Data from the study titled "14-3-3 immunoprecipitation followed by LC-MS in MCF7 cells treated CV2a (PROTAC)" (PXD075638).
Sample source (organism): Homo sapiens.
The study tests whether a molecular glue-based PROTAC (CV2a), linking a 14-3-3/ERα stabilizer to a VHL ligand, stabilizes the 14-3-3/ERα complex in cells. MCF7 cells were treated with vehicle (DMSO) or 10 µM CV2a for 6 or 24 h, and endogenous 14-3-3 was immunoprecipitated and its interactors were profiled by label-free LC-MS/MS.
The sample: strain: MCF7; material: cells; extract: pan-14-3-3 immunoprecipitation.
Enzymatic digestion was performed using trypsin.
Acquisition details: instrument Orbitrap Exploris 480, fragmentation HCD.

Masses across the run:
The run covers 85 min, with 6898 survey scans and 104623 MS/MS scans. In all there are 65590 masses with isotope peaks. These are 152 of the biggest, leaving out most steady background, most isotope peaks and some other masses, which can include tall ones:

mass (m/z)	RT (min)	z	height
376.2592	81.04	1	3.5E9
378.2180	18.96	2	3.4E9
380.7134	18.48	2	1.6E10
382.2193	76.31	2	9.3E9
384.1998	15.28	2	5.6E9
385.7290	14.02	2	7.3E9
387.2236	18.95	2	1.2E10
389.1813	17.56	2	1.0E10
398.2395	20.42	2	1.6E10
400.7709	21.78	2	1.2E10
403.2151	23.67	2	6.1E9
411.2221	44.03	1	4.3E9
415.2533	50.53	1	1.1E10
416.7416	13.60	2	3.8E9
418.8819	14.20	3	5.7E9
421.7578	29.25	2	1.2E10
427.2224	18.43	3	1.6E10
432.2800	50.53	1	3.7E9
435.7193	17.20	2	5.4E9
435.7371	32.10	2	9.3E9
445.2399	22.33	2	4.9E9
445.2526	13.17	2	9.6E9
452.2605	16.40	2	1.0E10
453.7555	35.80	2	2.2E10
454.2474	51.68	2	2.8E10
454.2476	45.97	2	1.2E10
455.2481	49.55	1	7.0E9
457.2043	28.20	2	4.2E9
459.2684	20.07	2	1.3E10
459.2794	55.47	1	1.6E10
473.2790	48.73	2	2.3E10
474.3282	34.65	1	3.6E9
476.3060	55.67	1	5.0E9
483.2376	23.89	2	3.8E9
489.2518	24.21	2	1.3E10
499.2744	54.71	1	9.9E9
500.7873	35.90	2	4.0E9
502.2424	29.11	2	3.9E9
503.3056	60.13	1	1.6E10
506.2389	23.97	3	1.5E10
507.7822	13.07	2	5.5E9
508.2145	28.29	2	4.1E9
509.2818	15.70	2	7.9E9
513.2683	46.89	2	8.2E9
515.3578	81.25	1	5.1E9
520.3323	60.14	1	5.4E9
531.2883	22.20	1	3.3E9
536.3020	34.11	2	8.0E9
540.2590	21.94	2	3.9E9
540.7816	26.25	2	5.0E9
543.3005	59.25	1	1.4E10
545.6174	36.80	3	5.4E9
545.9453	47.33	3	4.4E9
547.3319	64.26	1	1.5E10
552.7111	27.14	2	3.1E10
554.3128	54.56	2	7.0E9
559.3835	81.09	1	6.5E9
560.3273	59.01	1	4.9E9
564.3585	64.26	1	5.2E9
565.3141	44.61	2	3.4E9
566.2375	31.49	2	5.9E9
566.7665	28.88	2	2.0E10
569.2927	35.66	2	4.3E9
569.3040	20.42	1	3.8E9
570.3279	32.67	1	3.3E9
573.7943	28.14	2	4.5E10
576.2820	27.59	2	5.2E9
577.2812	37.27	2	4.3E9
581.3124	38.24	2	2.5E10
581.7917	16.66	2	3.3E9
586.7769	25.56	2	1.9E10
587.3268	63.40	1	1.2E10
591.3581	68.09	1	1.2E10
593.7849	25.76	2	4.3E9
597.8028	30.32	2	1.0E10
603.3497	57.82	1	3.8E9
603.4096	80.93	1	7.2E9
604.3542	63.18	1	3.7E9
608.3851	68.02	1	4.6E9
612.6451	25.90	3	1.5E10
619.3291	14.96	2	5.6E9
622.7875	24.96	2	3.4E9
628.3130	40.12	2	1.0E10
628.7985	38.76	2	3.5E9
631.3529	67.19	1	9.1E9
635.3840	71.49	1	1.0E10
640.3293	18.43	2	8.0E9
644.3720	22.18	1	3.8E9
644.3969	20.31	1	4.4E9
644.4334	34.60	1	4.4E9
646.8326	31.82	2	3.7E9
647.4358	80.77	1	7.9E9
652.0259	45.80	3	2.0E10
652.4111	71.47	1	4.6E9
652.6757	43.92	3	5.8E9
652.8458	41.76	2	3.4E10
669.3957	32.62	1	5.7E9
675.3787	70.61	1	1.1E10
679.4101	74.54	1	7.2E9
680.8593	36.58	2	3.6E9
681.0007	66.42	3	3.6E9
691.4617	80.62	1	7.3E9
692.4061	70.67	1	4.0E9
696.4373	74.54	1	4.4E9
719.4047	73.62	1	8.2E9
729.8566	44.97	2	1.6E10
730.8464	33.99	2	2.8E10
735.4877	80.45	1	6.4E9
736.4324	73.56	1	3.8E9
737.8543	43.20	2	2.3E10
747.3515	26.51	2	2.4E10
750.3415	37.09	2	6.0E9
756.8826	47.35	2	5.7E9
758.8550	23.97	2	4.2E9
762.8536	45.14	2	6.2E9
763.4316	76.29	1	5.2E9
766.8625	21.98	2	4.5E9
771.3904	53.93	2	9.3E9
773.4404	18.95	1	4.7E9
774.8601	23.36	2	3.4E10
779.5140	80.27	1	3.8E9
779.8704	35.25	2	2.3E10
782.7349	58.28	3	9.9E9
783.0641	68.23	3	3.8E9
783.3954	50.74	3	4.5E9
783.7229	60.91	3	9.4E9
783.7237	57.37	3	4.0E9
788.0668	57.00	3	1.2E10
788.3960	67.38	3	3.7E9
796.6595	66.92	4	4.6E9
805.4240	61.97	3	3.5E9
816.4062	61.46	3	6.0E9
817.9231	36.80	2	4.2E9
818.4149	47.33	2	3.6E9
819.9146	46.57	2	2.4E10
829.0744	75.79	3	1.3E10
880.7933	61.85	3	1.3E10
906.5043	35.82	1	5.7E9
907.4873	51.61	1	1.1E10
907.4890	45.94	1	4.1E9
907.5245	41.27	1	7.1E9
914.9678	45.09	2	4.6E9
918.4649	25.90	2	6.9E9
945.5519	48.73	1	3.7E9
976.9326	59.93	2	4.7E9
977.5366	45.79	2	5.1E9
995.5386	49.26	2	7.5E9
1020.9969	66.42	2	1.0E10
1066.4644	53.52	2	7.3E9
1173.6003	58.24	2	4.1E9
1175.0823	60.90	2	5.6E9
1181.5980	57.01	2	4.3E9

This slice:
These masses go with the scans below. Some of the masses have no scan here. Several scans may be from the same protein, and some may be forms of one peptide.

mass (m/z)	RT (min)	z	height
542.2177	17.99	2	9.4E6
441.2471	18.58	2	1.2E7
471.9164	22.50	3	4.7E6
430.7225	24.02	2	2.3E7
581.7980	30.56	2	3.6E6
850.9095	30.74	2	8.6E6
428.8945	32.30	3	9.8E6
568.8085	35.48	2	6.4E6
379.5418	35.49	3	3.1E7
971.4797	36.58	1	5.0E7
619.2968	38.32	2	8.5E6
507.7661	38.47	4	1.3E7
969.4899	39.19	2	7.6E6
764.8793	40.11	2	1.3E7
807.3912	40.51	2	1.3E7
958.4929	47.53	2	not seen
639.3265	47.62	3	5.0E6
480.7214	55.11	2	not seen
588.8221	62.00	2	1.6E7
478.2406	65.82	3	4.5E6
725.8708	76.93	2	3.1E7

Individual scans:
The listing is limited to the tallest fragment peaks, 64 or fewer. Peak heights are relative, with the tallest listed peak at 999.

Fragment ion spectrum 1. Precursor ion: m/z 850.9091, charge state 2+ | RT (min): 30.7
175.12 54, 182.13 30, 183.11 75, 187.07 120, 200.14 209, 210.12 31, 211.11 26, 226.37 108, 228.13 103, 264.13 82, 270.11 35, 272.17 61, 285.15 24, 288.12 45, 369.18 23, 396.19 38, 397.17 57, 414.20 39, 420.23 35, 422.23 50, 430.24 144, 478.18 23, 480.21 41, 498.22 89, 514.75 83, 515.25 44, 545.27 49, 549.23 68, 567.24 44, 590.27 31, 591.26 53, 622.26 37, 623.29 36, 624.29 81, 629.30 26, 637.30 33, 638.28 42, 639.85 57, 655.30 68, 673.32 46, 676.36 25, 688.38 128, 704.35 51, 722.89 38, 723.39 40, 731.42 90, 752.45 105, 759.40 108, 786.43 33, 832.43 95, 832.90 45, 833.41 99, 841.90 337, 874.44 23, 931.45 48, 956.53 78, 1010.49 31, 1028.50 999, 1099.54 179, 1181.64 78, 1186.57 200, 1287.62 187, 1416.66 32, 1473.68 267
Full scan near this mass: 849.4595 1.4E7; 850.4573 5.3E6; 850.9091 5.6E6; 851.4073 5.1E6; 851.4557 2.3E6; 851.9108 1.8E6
Peak assignments:
| m/z | ion |
|---|---|
| 175.12 | y1 |
| 187.07 | int(GE) |
| 200.14 | a2 |
| 210.12 | b2-H2O |
| 211.11 | b2-NH3 |
| 228.13 | b2 |
| 270.11 | int(PGD) |
| 272.17 | y2 |
| 285.15 | b3 |
| 288.12 | int(GET) |
| 396.19 | b4-H2O |
| 397.17 | b4-NH3 |
| 414.20 | b4 |
| 430.24 | y4 |
| 498.22 | b5-NH3 |
| 514.75 | y10^2 |
| 515.25 | b5 |
| 545.27 | y5 |
| 655.30 | b7-H2O |
| 673.32 | b7 |
| 759.40 | y7 |
| 841.90 | parent-H2O^2 |
| 931.45 | y9 |
| 1010.49 | y10-H2O |
| 1028.50 | y10 |
| 1099.54 | y11 |
| 1186.57 | y12 |
| 1287.62 | y13 |
| 1416.66 | y14 |
| 1473.68 | y15 |
Peptide: QVGETSAPGDTLDGTPR
Confidence: 99%
Lower-ranked matches: n/a
From: Rho guanine nucleotide exchange factor 12 (ARHGEF12, Q9NZN5)

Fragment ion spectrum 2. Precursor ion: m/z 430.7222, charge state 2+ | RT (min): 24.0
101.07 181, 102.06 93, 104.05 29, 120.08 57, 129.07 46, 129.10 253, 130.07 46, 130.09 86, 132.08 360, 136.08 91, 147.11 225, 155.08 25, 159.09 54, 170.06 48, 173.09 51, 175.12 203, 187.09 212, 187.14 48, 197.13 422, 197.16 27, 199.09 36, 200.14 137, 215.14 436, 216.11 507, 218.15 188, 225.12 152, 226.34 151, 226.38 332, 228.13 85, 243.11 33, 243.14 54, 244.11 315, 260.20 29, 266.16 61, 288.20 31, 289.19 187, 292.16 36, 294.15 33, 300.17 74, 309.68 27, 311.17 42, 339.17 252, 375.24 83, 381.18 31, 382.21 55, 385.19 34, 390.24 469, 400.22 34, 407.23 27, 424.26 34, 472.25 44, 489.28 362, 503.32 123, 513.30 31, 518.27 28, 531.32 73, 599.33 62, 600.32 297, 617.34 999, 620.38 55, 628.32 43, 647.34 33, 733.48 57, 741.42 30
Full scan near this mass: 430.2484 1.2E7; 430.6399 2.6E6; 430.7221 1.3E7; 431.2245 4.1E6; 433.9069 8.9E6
Peak assignments:
| m/z | ion |
|---|---|
| 101.07 | imm(Q) |
| 159.09 | imm(W) |
| 175.12 | y1 |
| 216.11 | a2 |
| 244.11 | b2 |
| 288.20 | y2 |
| 300.17 | y5-H2O^2 |
| 375.24 | y3 |
| 472.25 | y4-NH3 |
| 489.28 | y4 |
| 599.33 | y5-H2O |
| 600.32 | y5-NH3 |
| 617.34 | y5 |
Peptide: GWQNSIR
Confidence: 99%
Lower-ranked matches: n/a
From: Forkhead box protein K1 (FOXK1, P85037) (or a close relative)

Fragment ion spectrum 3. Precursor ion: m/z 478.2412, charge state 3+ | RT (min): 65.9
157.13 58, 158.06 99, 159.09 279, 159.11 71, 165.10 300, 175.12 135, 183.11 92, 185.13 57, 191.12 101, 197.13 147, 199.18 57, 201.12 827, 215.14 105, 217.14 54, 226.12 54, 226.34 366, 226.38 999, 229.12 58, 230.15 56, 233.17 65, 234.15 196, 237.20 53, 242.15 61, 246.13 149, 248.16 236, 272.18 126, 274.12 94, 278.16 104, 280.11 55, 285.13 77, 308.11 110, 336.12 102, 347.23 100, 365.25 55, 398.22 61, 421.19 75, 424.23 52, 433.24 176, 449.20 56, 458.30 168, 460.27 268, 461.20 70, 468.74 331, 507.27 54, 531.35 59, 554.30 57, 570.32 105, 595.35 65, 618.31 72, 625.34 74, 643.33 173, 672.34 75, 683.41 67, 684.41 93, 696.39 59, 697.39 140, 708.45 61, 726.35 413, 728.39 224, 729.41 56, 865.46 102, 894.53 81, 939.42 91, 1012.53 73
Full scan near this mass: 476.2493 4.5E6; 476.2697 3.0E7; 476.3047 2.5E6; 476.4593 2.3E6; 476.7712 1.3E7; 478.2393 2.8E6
Peak assignments:
| m/z | ion |
|---|---|
| 230.15 | y2-H2O |
| 248.16 | y2 |
| 280.11 | a2 |
| 308.11 | b2 |
| 347.23 | y3 |
| 421.19 | b3 |
| 424.23 | y7-H2O^2 |
| 433.24 | y7^2 |
| 461.20 | b7-H2O^2 |
| 554.30 | y9-H2O^2 |
| 643.33 | y10^2 |
| 728.39 | y6 |
| 865.46 | y7 |
| 939.42 | b7 |
| 1012.53 | y8 |
Peptide: FC[Carbamidomethyl]LFHSFFVTK
Confidence: 99%
Lower-ranked matches: n/a
From: Myb-binding protein 1A (MYBBP1A, Q9BQG0)

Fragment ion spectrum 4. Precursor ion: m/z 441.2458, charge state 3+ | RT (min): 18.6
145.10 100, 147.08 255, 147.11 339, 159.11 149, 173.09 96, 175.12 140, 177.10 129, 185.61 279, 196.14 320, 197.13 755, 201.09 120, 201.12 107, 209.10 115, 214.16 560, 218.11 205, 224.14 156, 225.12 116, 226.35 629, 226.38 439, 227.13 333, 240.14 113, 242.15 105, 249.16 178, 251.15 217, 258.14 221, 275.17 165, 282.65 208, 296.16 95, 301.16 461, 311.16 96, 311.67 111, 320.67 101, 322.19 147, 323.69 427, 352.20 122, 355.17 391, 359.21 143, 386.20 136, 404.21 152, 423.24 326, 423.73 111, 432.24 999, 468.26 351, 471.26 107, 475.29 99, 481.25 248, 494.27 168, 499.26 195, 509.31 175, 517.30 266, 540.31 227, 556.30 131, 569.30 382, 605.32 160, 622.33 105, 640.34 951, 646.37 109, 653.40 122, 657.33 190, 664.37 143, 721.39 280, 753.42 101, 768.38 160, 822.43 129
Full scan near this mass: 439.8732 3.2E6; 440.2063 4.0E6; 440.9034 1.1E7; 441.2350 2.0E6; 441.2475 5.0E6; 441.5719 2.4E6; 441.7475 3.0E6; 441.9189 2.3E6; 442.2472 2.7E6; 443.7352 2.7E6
Peak assignments: none
Peptide: unknown

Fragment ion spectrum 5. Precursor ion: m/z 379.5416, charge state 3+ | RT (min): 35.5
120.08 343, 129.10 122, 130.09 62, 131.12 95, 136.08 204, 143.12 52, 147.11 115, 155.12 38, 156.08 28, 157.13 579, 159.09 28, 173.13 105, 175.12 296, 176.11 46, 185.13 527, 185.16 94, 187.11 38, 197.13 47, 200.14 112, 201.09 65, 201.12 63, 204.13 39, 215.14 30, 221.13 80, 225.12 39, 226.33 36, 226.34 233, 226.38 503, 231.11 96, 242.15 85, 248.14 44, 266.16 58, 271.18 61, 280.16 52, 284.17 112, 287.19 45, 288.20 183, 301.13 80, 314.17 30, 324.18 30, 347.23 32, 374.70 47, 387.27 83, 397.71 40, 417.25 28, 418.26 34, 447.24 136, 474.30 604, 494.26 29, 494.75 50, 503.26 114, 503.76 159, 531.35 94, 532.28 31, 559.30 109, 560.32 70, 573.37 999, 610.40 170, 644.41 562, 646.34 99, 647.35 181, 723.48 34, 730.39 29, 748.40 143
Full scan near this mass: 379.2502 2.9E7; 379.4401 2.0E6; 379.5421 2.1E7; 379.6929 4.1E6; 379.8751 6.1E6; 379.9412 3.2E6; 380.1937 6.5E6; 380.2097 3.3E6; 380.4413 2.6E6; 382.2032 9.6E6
Peak assignments:
| m/z | ion |
|---|---|
| 120.08 | imm(F) |
| 129.10 | y1-H2O |
| 130.09 | y1-NH3 |
| 136.08 | imm(Y) |
| 147.11 | y1 |
| 225.12 | b2-NH3 |
| 242.15 | b2 |
| 266.16 | y2-H2O |
| 284.17 | y2 |
| 324.18 | y5^2 |
| 374.70 | y6^2 |
| 447.24 | y3 |
| 503.26 | y8-H2O^2 |
| 503.76 | y8-NH3^2 |
| 560.32 | y4 |
| 647.35 | y5 |
| 730.39 | y6-H2O |
| 748.40 | y6 |
Peptide: IQFTSLYHK
Confidence: 99%
Lower-ranked matches: n/a
From: Forkhead box protein K1 (FOXK1, P85037)

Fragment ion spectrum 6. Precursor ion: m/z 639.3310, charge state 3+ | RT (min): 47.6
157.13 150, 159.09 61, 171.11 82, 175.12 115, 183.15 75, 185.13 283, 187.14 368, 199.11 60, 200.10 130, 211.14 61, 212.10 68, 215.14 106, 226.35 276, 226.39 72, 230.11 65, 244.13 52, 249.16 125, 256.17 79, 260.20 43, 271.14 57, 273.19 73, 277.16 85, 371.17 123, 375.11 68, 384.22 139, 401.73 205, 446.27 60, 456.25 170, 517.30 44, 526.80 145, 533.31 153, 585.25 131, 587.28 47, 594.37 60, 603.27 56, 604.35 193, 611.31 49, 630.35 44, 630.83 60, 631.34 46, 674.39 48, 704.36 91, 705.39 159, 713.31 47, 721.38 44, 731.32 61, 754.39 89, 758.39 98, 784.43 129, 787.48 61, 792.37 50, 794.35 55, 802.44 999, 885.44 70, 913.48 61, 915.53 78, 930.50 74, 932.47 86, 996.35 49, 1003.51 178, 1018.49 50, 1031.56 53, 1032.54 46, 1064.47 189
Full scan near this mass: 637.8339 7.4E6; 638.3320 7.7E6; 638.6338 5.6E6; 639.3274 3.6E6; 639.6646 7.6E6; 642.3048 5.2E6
Peak assignments:
| m/z | ion |
|---|---|
| 157.13 | a2 |
| 171.11 | int(PT-CO) |
| 175.12 | y1 |
| 183.15 | int(PL-CO) |
| 185.13 | b2 |
| 187.14 | int(TL-CO) |
| 199.11 | int(PT) |
| 200.10 | int(AQ) |
| 211.14 | int(PL) |
| 212.10 | int(TQ-H2O) |
| 215.14 | int(TL) |
| 230.11 | int(TQ) |
| 256.17 | b3 |
| 271.14 | int(AAQ) |
| 371.17 | int(PLC[Carbamidomethyl]) |
| 384.22 | b4 |
| 401.73 | y8^2 |
| 446.27 | y4 |
| 533.31 | y5 |
| 594.37 | b6 |
| 603.27 | int(PLC[Carbamidomethyl]MT) |
| 604.35 | y6 |
| 705.39 | y7 |
| 754.39 | b7 |
| 784.43 | y8-H2O |
| 802.44 | y8 |
| 885.44 | b8 |
| 913.48 | y9-NH3 |
| 930.50 | y9 |
Peptide: LAAQPLC[Carbamidomethyl]MTQPTASGTLR
Confidence: 99%
Lower-ranked matches: n/a
From: Rhotekin (RTKN, Q9BST9)

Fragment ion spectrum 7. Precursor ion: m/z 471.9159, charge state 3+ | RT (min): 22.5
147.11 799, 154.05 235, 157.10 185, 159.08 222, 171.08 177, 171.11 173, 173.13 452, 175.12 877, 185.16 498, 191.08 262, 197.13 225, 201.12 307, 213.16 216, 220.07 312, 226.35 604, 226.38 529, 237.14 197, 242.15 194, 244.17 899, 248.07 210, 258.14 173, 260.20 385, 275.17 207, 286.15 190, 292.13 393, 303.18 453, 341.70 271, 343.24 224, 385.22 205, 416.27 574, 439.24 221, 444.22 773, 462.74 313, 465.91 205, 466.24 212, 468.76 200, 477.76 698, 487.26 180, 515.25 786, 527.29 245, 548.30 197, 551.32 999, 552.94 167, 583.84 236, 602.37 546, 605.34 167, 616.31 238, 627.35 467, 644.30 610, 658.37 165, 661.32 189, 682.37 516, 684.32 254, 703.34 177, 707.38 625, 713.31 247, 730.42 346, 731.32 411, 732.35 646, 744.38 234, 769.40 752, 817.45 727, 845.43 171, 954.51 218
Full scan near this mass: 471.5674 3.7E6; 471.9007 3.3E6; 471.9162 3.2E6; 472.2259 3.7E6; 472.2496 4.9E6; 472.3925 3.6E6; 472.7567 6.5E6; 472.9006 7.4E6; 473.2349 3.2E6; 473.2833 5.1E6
Peak assignments:
| m/z | ion |
|---|---|
| 175.12 | y1 |
| 220.07 | a2 |
| 248.07 | b2 |
| 286.15 | y2-NH3 |
| 303.18 | y2 |
| 465.91 | parent-H2O^3 |
| 466.24 | parent-NH3^3 |
| 468.76 | y8-H2O^2 |
| 477.76 | y8^2 |
| 527.29 | y9^2 |
| 583.84 | y10^2 |
| 602.37 | y5 |
| 627.35 | y11^2 |
| 684.32 | b6 |
| 730.42 | y6 |
| 817.45 | y7 |
| 954.51 | y8 |
Peptide: C[Carbamidomethyl]SLVHSQSVLQR
Confidence: 99%
Lower-ranked matches: n/a
From: Actin remodeling regulator NHS (NHS, Q6T4R5)

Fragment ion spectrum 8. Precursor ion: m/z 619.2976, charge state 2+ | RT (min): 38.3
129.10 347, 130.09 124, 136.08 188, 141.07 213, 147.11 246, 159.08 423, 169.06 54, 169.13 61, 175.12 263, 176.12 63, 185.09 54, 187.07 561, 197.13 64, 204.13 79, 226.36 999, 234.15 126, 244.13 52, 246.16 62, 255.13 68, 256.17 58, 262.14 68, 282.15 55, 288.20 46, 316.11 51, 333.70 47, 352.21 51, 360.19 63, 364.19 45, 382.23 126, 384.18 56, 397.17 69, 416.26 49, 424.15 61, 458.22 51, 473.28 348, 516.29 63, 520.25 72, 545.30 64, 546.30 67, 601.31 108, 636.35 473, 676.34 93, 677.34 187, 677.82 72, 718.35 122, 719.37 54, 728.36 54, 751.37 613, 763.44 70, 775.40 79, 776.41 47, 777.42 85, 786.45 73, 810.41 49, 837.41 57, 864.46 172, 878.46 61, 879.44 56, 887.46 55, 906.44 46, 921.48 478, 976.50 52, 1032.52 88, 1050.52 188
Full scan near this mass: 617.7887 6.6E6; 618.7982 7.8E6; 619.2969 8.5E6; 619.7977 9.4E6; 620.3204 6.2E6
Peak assignments:
| m/z | ion |
|---|---|
| 136.08 | imm(Y) |
| 159.08 | a2 |
| 169.06 | b2-H2O |
| 175.12 | y1 |
| 187.07 | b2 |
| 246.16 | y2 |
| 316.11 | b3 |
| 416.26 | y4 |
| 473.28 | y5 |
| 636.35 | y6 |
| 751.37 | y7 |
| 864.46 | y8 |
| 921.48 | y9 |
| 1032.52 | y10-H2O |
| 1050.52 | y10 |
Peptide: GEEGLDYGGIAR picked at isotope +1
Confidence: 95%
Lower-ranked matches: n/a
From: NEDD4-like E3 ubiquitin-protein ligase WWP2 (WWP2, O00308) (or a close relative)

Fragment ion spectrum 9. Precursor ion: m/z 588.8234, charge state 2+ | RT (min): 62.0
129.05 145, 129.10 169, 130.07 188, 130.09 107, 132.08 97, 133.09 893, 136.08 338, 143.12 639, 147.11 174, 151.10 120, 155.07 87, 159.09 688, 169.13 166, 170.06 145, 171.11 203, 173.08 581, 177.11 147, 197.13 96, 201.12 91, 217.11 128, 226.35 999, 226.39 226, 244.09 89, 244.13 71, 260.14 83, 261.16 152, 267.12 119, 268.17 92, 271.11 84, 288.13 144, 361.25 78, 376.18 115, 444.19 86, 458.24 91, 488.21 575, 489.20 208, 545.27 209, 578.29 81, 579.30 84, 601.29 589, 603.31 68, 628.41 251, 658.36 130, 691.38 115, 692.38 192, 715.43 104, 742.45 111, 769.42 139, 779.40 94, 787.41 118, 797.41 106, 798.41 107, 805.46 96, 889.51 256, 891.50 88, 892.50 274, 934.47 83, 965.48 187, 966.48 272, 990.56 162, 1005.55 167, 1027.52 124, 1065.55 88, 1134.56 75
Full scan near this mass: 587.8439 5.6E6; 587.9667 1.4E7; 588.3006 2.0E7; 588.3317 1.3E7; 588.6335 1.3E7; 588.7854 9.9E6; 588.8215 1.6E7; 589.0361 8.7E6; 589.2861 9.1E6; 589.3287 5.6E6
Peak assignments:
| m/z | ion |
|---|---|
| 129.10 | y1-H2O |
| 130.09 | y1-NH3 |
| 147.11 | y1 |
| 159.09 | imm(W) |
| 260.14 | a2 |
| 288.13 | b2 |
| 361.25 | y3 |
| 628.41 | y6 |
| 742.45 | y7 |
| 889.51 | y8 |
| 990.56 | y9 |
Peptide: WTFNPAVLTK
Confidence: 99%
Lower-ranked matches: n/a
From: E3 ubiquitin-protein ligase MIB1 (MIB1, Q86YT6)
Apparently also in the isolation window: RTDDIPVWDQEFLK, charge 3, m/z 587.97; its peaks: b4 488.21, b5 601.29, y6 779.40, b7 797.41, y7 965.48

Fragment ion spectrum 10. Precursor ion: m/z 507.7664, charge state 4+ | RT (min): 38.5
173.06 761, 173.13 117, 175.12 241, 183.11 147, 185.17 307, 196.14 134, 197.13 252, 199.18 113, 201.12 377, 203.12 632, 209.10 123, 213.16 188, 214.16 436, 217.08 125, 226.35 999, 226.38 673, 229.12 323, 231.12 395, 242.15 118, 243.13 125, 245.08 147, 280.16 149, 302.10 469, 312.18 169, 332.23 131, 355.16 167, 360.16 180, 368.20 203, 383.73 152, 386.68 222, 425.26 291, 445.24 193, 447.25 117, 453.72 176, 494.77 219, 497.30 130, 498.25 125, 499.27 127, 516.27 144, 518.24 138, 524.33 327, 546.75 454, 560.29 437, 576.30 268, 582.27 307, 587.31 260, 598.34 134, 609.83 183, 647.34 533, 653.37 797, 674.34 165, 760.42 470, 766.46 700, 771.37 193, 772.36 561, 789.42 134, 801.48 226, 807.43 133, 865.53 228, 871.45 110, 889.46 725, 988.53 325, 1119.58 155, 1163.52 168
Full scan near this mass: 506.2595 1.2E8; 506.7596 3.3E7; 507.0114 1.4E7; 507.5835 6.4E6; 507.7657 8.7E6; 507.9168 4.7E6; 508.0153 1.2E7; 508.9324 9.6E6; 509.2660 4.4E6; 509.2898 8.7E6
Peak assignments:
| m/z | ion |
|---|---|
| 175.12 | y1 |
| 302.10 | int(GDE) |
| 312.18 | y2 |
| 383.73 | y6^2 |
| 425.26 | y3 |
| 445.24 | b4 |
| 453.72 | b9^2 |
| 497.30 | y9^2 |
| 498.25 | b5-H2O |
| 516.27 | b5 |
| 518.24 | b10^2 |
| 524.33 | y4 |
| 546.75 | b11^2 |
| 582.27 | b12^2 |
| 587.31 | b6 |
| 653.37 | y5 |
| 766.46 | y6 |
| 865.53 | y7 |
| 1163.52 | b12 |
Peptide: AVHHAAFGDEGAVIEVLHR
Confidence: 99%
Lower-ranked matches: n/a
From: E3 ubiquitin-protein ligase MIB1 (MIB1, Q86YT6)

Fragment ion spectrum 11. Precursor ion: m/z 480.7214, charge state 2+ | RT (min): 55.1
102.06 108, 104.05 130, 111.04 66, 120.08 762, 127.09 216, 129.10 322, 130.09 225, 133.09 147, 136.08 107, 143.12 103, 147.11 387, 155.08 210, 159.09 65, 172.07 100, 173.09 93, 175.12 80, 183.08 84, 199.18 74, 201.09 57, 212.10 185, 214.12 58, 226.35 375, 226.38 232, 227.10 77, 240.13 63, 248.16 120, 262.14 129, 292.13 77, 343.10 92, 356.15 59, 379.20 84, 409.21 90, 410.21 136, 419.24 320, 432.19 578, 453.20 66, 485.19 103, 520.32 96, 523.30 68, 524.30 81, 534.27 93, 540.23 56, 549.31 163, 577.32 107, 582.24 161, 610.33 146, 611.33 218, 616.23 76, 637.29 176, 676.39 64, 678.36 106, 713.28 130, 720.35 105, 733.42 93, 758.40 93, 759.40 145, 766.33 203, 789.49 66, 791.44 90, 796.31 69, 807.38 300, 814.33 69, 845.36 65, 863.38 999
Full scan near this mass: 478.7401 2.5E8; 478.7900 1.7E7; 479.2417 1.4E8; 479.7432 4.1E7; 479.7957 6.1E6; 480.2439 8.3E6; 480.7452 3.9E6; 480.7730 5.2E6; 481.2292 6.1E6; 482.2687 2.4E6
Peak assignments:
| m/z | ion |
|---|---|
| 102.06 | imm(E) |
| 104.05 | imm(M) |
| 129.10 | y1-H2O |
| 130.09 | y1-NH3 |
| 147.11 | y1 |
| 248.16 | y2 |
| 356.15 | int(PEE) |
| 379.20 | y3 |
| 432.19 | y7^2 |
| 453.20 | b4 |
| 485.19 | int(PEEE) |
| 582.24 | b5 |
| 616.23 | int(PEEEM) |
| 637.29 | y5 |
| 713.28 | b6 |
| 766.33 | y6 |
| 796.31 | b7-H2O |
| 814.33 | b7 |
| 845.36 | y7-H2O |
| 863.38 | y7 |
Peptide: PPEEEMTK
Confidence: 99%
Lower-ranked matches: n/a

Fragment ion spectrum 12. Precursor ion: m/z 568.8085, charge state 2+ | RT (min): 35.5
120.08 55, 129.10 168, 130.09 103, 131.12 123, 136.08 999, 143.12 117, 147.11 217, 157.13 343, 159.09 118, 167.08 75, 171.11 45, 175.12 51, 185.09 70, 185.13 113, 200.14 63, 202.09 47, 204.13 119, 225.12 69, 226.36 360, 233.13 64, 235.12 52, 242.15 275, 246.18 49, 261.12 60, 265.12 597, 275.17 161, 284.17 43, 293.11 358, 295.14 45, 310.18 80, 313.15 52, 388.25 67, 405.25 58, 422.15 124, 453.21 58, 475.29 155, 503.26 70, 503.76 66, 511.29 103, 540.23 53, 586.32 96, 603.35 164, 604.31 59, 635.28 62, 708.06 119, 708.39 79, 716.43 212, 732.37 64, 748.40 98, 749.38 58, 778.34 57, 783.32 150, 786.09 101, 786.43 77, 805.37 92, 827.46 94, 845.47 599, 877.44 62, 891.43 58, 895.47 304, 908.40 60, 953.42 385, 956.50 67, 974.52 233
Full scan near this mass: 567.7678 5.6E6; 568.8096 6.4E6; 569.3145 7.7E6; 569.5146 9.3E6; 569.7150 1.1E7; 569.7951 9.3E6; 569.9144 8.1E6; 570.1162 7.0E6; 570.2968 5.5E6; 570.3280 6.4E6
Same neutral mass as scan 5, at another charge and at about the same time. Recurring here: that scan's b2, y1, y2 and y6.
Peak assignments:
| m/z | ion |
|---|---|
| 120.08 | imm(F) |
| 129.10 | y1-H2O |
| 130.09 | y1-NH3 |
| 136.08 | imm(Y) |
| 147.11 | y1 |
| 225.12 | b2-NH3 |
| 242.15 | b2 |
| 284.17 | y2 |
| 503.26 | y8-H2O^2 |
| 748.40 | y6 |
| 895.47 | y7 |
Peptide: IQFTSLYHK
Confidence: 98%
Lower-ranked matches: n/a
From: Forkhead box protein K1 (FOXK1, P85037)

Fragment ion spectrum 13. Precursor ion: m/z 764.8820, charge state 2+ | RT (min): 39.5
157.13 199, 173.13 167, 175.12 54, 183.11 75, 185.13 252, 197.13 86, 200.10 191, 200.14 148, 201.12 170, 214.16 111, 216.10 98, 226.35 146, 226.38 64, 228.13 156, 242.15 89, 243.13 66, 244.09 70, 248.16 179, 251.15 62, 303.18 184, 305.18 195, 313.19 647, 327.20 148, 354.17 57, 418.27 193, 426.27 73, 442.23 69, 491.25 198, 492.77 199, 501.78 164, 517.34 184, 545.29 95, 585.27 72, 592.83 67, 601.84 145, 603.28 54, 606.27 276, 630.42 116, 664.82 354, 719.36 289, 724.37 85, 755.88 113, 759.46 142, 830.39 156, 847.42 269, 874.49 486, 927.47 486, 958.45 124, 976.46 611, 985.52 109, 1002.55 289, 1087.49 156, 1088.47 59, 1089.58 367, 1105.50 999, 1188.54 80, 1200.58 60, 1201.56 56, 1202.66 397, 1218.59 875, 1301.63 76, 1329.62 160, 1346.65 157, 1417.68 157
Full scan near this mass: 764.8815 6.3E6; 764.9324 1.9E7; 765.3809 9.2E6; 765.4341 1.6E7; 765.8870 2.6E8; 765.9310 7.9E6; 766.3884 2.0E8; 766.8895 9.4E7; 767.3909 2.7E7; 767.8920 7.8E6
Peak assignments: none
Peptide: no peptide assigned

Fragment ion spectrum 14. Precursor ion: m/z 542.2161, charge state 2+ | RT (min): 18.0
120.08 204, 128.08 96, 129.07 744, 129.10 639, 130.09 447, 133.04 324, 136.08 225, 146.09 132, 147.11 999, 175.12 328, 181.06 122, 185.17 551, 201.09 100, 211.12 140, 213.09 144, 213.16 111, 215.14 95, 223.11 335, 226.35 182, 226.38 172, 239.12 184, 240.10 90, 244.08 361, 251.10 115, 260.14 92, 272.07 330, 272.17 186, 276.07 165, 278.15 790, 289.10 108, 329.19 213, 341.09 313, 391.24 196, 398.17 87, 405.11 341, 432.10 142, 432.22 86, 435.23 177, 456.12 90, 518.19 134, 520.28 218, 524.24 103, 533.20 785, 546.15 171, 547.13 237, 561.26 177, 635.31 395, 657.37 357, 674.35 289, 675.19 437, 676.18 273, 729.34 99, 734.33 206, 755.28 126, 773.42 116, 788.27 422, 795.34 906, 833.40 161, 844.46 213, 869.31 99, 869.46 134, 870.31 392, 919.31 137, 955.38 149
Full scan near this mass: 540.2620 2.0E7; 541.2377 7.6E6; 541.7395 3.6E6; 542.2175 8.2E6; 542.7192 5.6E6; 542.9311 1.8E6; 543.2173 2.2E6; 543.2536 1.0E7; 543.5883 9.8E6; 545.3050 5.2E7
Peak assignments:
| m/z | ion |
|---|---|
| 129.10 | y1-H2O |
| 130.09 | y1-NH3 |
| 133.04 | imm(C(cam)) |
| 147.11 | y1 |
| 260.14 | y2-H2O |
| 272.07 | b2-NH3 |
| 278.15 | y2 |
| 289.10 | b2 |
| 391.24 | y3 |
| 398.17 | y6^2 |
| 405.11 | int(C[Carbamidomethyl]DE) |
| 432.10 | b3-NH3 |
| 518.19 | int(C[Carbamidomethyl]DEI) |
| 520.28 | y4 |
| 546.15 | b4-H2O |
| 547.13 | b4-NH3 |
| 635.31 | y5 |
| 675.19 | b5-H2O |
| 676.18 | b5-NH3 |
| 788.27 | b6-H2O |
| 795.34 | y6 |
| 919.31 | b7-H2O |
| 955.38 | y7 |
Peptide: QC[Carbamidomethyl]C[Carbamidomethyl]DEIMK
Confidence: 99%
Lower-ranked matches: n/a
From: Rhotekin (RTKN, Q9BST9)

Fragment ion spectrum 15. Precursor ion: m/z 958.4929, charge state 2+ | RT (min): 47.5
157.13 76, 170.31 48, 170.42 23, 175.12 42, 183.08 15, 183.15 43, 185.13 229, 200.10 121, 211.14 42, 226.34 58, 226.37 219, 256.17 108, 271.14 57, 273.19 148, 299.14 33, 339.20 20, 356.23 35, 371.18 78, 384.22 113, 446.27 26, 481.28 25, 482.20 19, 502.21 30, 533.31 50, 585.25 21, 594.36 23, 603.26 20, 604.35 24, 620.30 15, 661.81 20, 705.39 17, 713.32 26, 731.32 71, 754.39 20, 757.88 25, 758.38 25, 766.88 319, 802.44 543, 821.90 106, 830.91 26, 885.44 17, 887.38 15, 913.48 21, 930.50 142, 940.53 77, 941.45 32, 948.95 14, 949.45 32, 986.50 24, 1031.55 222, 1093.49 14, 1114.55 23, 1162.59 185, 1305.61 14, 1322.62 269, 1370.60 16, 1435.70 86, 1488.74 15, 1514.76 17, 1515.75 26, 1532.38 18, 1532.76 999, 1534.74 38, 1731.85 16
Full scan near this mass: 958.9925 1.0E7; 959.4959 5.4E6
Same neutral mass as scan 6, in a different charge state and at about the same time. The peaks in common include scan 6's b8, y1, y4, y5, y6, y7, y8 and y9.
Peak assignments:
| m/z | ion |
|---|---|
| 157.13 | a2 |
| 175.12 | y1 |
| 183.15 | int(PL-CO) |
| 185.13 | b2 |
| 200.10 | int(AQ) |
| 211.14 | int(PL) |
| 256.17 | b3 |
| 271.14 | int(AAQ) |
| 339.20 | int(QPL) |
| 356.23 | a4 |
| 371.18 | int(PLC[Carbamidomethyl]) |
| 384.22 | b4 |
| 446.27 | y4 |
| 481.28 | b5 |
| 502.21 | int(PLC[Carbamidomethyl]M) |
| 533.31 | y5 |
| 594.36 | b6 |
| 603.26 | int(PLC[Carbamidomethyl]MT) |
| 604.35 | y6 |
| 661.81 | y12^2 |
| 705.39 | y7 |
| 731.32 | int(PLC[Carbamidomethyl]MTQ) |
| 754.39 | b7 |
| 757.88 | y14-H2O^2 |
| 758.38 | y14-H2O^2 M+1 |
| 766.88 | y14^2 |
| 802.44 | y8 |
| 821.90 | y15-H2O^2 |
| 830.91 | y15^2 |
| 885.44 | b8 |
| 913.48 | y9-NH3 |
| 930.50 | y9 |
| 1031.55 | y10 |
| 1114.55 | b10 |
| 1162.59 | y11 |
| 1322.62 | y12 |
| 1435.70 | y13 |
| 1514.76 | y14-H2O |
| 1515.75 | y14-H2O M+1 |
| 1532.76 | y14 |
| 1731.85 | y16 |
Peptide: LAAQPLC[Carbamidomethyl]MTQPTASGTLR
Confidence: 99%
Lower-ranked matches: n/a
From: Rhotekin (RTKN, Q9BST9)

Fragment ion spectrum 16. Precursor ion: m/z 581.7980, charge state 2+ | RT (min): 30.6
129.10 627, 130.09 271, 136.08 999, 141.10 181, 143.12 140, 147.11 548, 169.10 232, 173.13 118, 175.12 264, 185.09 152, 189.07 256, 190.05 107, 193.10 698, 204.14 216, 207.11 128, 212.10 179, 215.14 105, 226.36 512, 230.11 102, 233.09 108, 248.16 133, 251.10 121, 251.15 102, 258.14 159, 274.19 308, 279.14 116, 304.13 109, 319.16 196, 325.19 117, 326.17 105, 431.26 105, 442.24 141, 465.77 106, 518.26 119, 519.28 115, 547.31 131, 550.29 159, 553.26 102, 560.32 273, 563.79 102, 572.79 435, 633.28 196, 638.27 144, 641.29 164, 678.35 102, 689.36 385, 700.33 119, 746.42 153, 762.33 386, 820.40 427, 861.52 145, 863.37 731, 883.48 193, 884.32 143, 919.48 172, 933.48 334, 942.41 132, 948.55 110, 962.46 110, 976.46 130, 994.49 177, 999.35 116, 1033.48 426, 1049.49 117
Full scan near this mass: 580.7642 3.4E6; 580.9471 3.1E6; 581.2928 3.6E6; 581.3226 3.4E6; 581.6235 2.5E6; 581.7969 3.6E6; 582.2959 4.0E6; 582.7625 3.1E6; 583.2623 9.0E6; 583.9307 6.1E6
Peak assignments:
| m/z | ion |
|---|---|
| 175.12 | y1 |
| 212.10 | b2-H2O |
| 230.11 | b2 |
| 325.19 | b3-H2O |
| 326.17 | b3-NH3 |
| 560.32 | y5 |
| 572.79 | parent-H2O^2 |
| 689.36 | y6 |
| 820.40 | y7 |
| 933.48 | y8 |
Peptide: QTLMENGITR
Confidence: 99%
Lower-ranked matches: n/a
From: Phosphoinositide 3-kinase regulatory subunit 4 (PIK3R4, Q99570)
Apparently also in the isolation window: MGLTEDEDVR, charge 2, m/z 582.76; its peaks: b2 189.07, y2 274.19, y4 518.26, y5 633.28, y6 762.33, y7 863.37, y8 976.46, y9 1033.48

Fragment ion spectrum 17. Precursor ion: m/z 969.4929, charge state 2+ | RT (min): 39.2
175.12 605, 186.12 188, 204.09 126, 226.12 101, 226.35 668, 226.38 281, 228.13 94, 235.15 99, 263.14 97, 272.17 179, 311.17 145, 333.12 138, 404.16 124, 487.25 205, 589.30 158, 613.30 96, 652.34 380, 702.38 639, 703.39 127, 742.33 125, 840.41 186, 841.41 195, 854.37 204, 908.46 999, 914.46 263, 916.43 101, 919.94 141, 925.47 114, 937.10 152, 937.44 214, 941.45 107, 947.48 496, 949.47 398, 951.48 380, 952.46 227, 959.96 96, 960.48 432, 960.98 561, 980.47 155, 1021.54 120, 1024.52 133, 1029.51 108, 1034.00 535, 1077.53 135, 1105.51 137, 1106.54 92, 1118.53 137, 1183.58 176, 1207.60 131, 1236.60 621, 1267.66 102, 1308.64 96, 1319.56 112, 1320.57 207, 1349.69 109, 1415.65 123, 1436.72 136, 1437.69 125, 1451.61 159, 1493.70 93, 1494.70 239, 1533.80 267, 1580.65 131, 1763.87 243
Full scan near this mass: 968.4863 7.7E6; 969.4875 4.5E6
Peak assignments:
| m/z | ion |
|---|---|
| 175.12 | y1 |
| 235.15 | a2 |
| 263.14 | b2 |
| 589.30 | y5 |
| 702.38 | y6 |
| 914.46 | y8 |
| 960.48 | parent-H2O^2 |
| 960.98 | parent-NH3^2 |
| 1024.52 | b8 |
| 1236.60 | b10 |
| 1349.69 | b11 |
| 1436.72 | b12 |
| 1763.87 | b15 |
Peptide: YVLSNQYRPDISPTER
Confidence: 90%
Lower-ranked matches: n/a
From: Afadin (AFDN, P55196)

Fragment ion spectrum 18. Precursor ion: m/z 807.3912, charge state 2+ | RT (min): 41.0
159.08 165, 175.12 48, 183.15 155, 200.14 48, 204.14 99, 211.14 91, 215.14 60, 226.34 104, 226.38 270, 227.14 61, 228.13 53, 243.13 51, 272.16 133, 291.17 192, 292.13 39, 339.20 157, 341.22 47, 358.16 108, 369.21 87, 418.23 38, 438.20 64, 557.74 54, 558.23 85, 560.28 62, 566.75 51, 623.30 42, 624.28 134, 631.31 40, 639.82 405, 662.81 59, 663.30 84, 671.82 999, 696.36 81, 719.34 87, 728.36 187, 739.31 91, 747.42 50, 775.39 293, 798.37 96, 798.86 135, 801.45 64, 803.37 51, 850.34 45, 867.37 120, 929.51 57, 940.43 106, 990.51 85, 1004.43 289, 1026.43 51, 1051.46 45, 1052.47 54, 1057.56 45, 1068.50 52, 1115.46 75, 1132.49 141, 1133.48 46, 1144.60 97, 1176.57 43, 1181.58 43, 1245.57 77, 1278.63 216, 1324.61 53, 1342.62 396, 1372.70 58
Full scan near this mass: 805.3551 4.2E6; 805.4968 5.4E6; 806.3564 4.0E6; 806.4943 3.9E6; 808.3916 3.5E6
Peak assignments: none
Peptide: no peptide assigned

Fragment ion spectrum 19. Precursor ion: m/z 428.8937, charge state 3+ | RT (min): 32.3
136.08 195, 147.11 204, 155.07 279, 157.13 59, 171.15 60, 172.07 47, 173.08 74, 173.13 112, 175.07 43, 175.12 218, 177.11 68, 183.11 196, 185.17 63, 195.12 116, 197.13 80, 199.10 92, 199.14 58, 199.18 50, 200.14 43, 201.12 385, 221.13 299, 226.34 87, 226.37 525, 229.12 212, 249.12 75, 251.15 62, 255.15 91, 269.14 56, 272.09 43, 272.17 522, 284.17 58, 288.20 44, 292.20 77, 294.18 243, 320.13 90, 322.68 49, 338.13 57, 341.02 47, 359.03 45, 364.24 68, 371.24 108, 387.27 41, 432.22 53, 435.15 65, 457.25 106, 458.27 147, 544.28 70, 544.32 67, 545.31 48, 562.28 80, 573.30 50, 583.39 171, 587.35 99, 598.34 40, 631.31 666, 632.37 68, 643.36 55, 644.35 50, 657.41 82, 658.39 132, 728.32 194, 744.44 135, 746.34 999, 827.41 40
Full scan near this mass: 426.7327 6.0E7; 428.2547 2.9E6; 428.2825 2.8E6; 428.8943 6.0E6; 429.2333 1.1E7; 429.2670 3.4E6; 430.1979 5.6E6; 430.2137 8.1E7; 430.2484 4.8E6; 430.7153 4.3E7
Peak assignments:
| m/z | ion |
|---|---|
| 175.12 | y1 |
| 199.18 | a2 |
| 221.13 | y4-NH3^2 |
| 255.15 | y2-NH3 |
| 272.17 | y2 |
| 364.24 | b3 |
| 371.24 | y3 |
| 458.27 | y4 |
| 573.30 | y5 |
| 598.34 | b5 |
| 827.41 | b7 |
Peptide: LLHFSNDSVPR
Confidence: 99%
Lower-ranked matches: n/a
From: Phosphoinositide 3-kinase regulatory subunit 4 (PIK3R4, Q99570)

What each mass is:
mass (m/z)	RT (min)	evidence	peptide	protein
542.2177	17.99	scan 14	QC[Carbamidomethyl]C[Carbamidomethyl]DEIMK	RTKN
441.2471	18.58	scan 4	unknown	-
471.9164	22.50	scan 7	C[Carbamidomethyl]SLVHSQSVLQR	NHS
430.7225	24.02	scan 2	GWQNSIR	FOXK1 (or a close relative)
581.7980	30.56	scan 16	QTLMENGITR	PIK3R4
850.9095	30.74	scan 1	QVGETSAPGDTLDGTPR	ARHGEF12
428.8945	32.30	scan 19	LLHFSNDSVPR	PIK3R4
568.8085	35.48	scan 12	IQFTSLYHK	FOXK1
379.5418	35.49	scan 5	IQFTSLYHK	FOXK1
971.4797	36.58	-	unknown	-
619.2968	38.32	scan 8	GEEGLDYGGIAR picked at isotope +1	WWP2 (or a close relative)
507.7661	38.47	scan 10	AVHHAAFGDEGAVIEVLHR	MIB1
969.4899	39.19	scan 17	YVLSNQYRPDISPTER	AFDN
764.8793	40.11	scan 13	unknown	-
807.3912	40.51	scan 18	unknown	-
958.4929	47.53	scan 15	LAAQPLC[Carbamidomethyl]MTQPTASGTLR	RTKN
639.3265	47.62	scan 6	LAAQPLC[Carbamidomethyl]MTQPTASGTLR	RTKN
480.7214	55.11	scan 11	PPEEEMTK	-
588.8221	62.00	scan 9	WTFNPAVLTK	MIB1
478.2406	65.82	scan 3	FC[Carbamidomethyl]LFHSFFVTK	MYBBP1A
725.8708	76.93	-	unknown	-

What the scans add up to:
- Scans 2, 5 and 12: 2 peptides of Forkhead box protein K1 (FOXK1, P85037). These scans cover residues 199-207 and 348-354 of its 733 residues. 1 of the peptides could also come from a close relative.
- Scans 6, 14 and 15: 2 peptides of Rhotekin (RTKN, Q9BST9). These scans cover residues 300-317 and 423-430 of its 563 residues.
- Scans 9 and 10: 2 peptides of E3 ubiquitin-protein ligase MIB1 (MIB1, Q86YT6). These scans cover residues 304-313 and 500-518 of its 1006 residues.
- Scans 16 and 19: 2 peptides of Phosphoinositide 3-kinase regulatory subunit 4 (PIK3R4, Q99570). These scans cover residues 422-432 and 554-563 of its 1358 residues.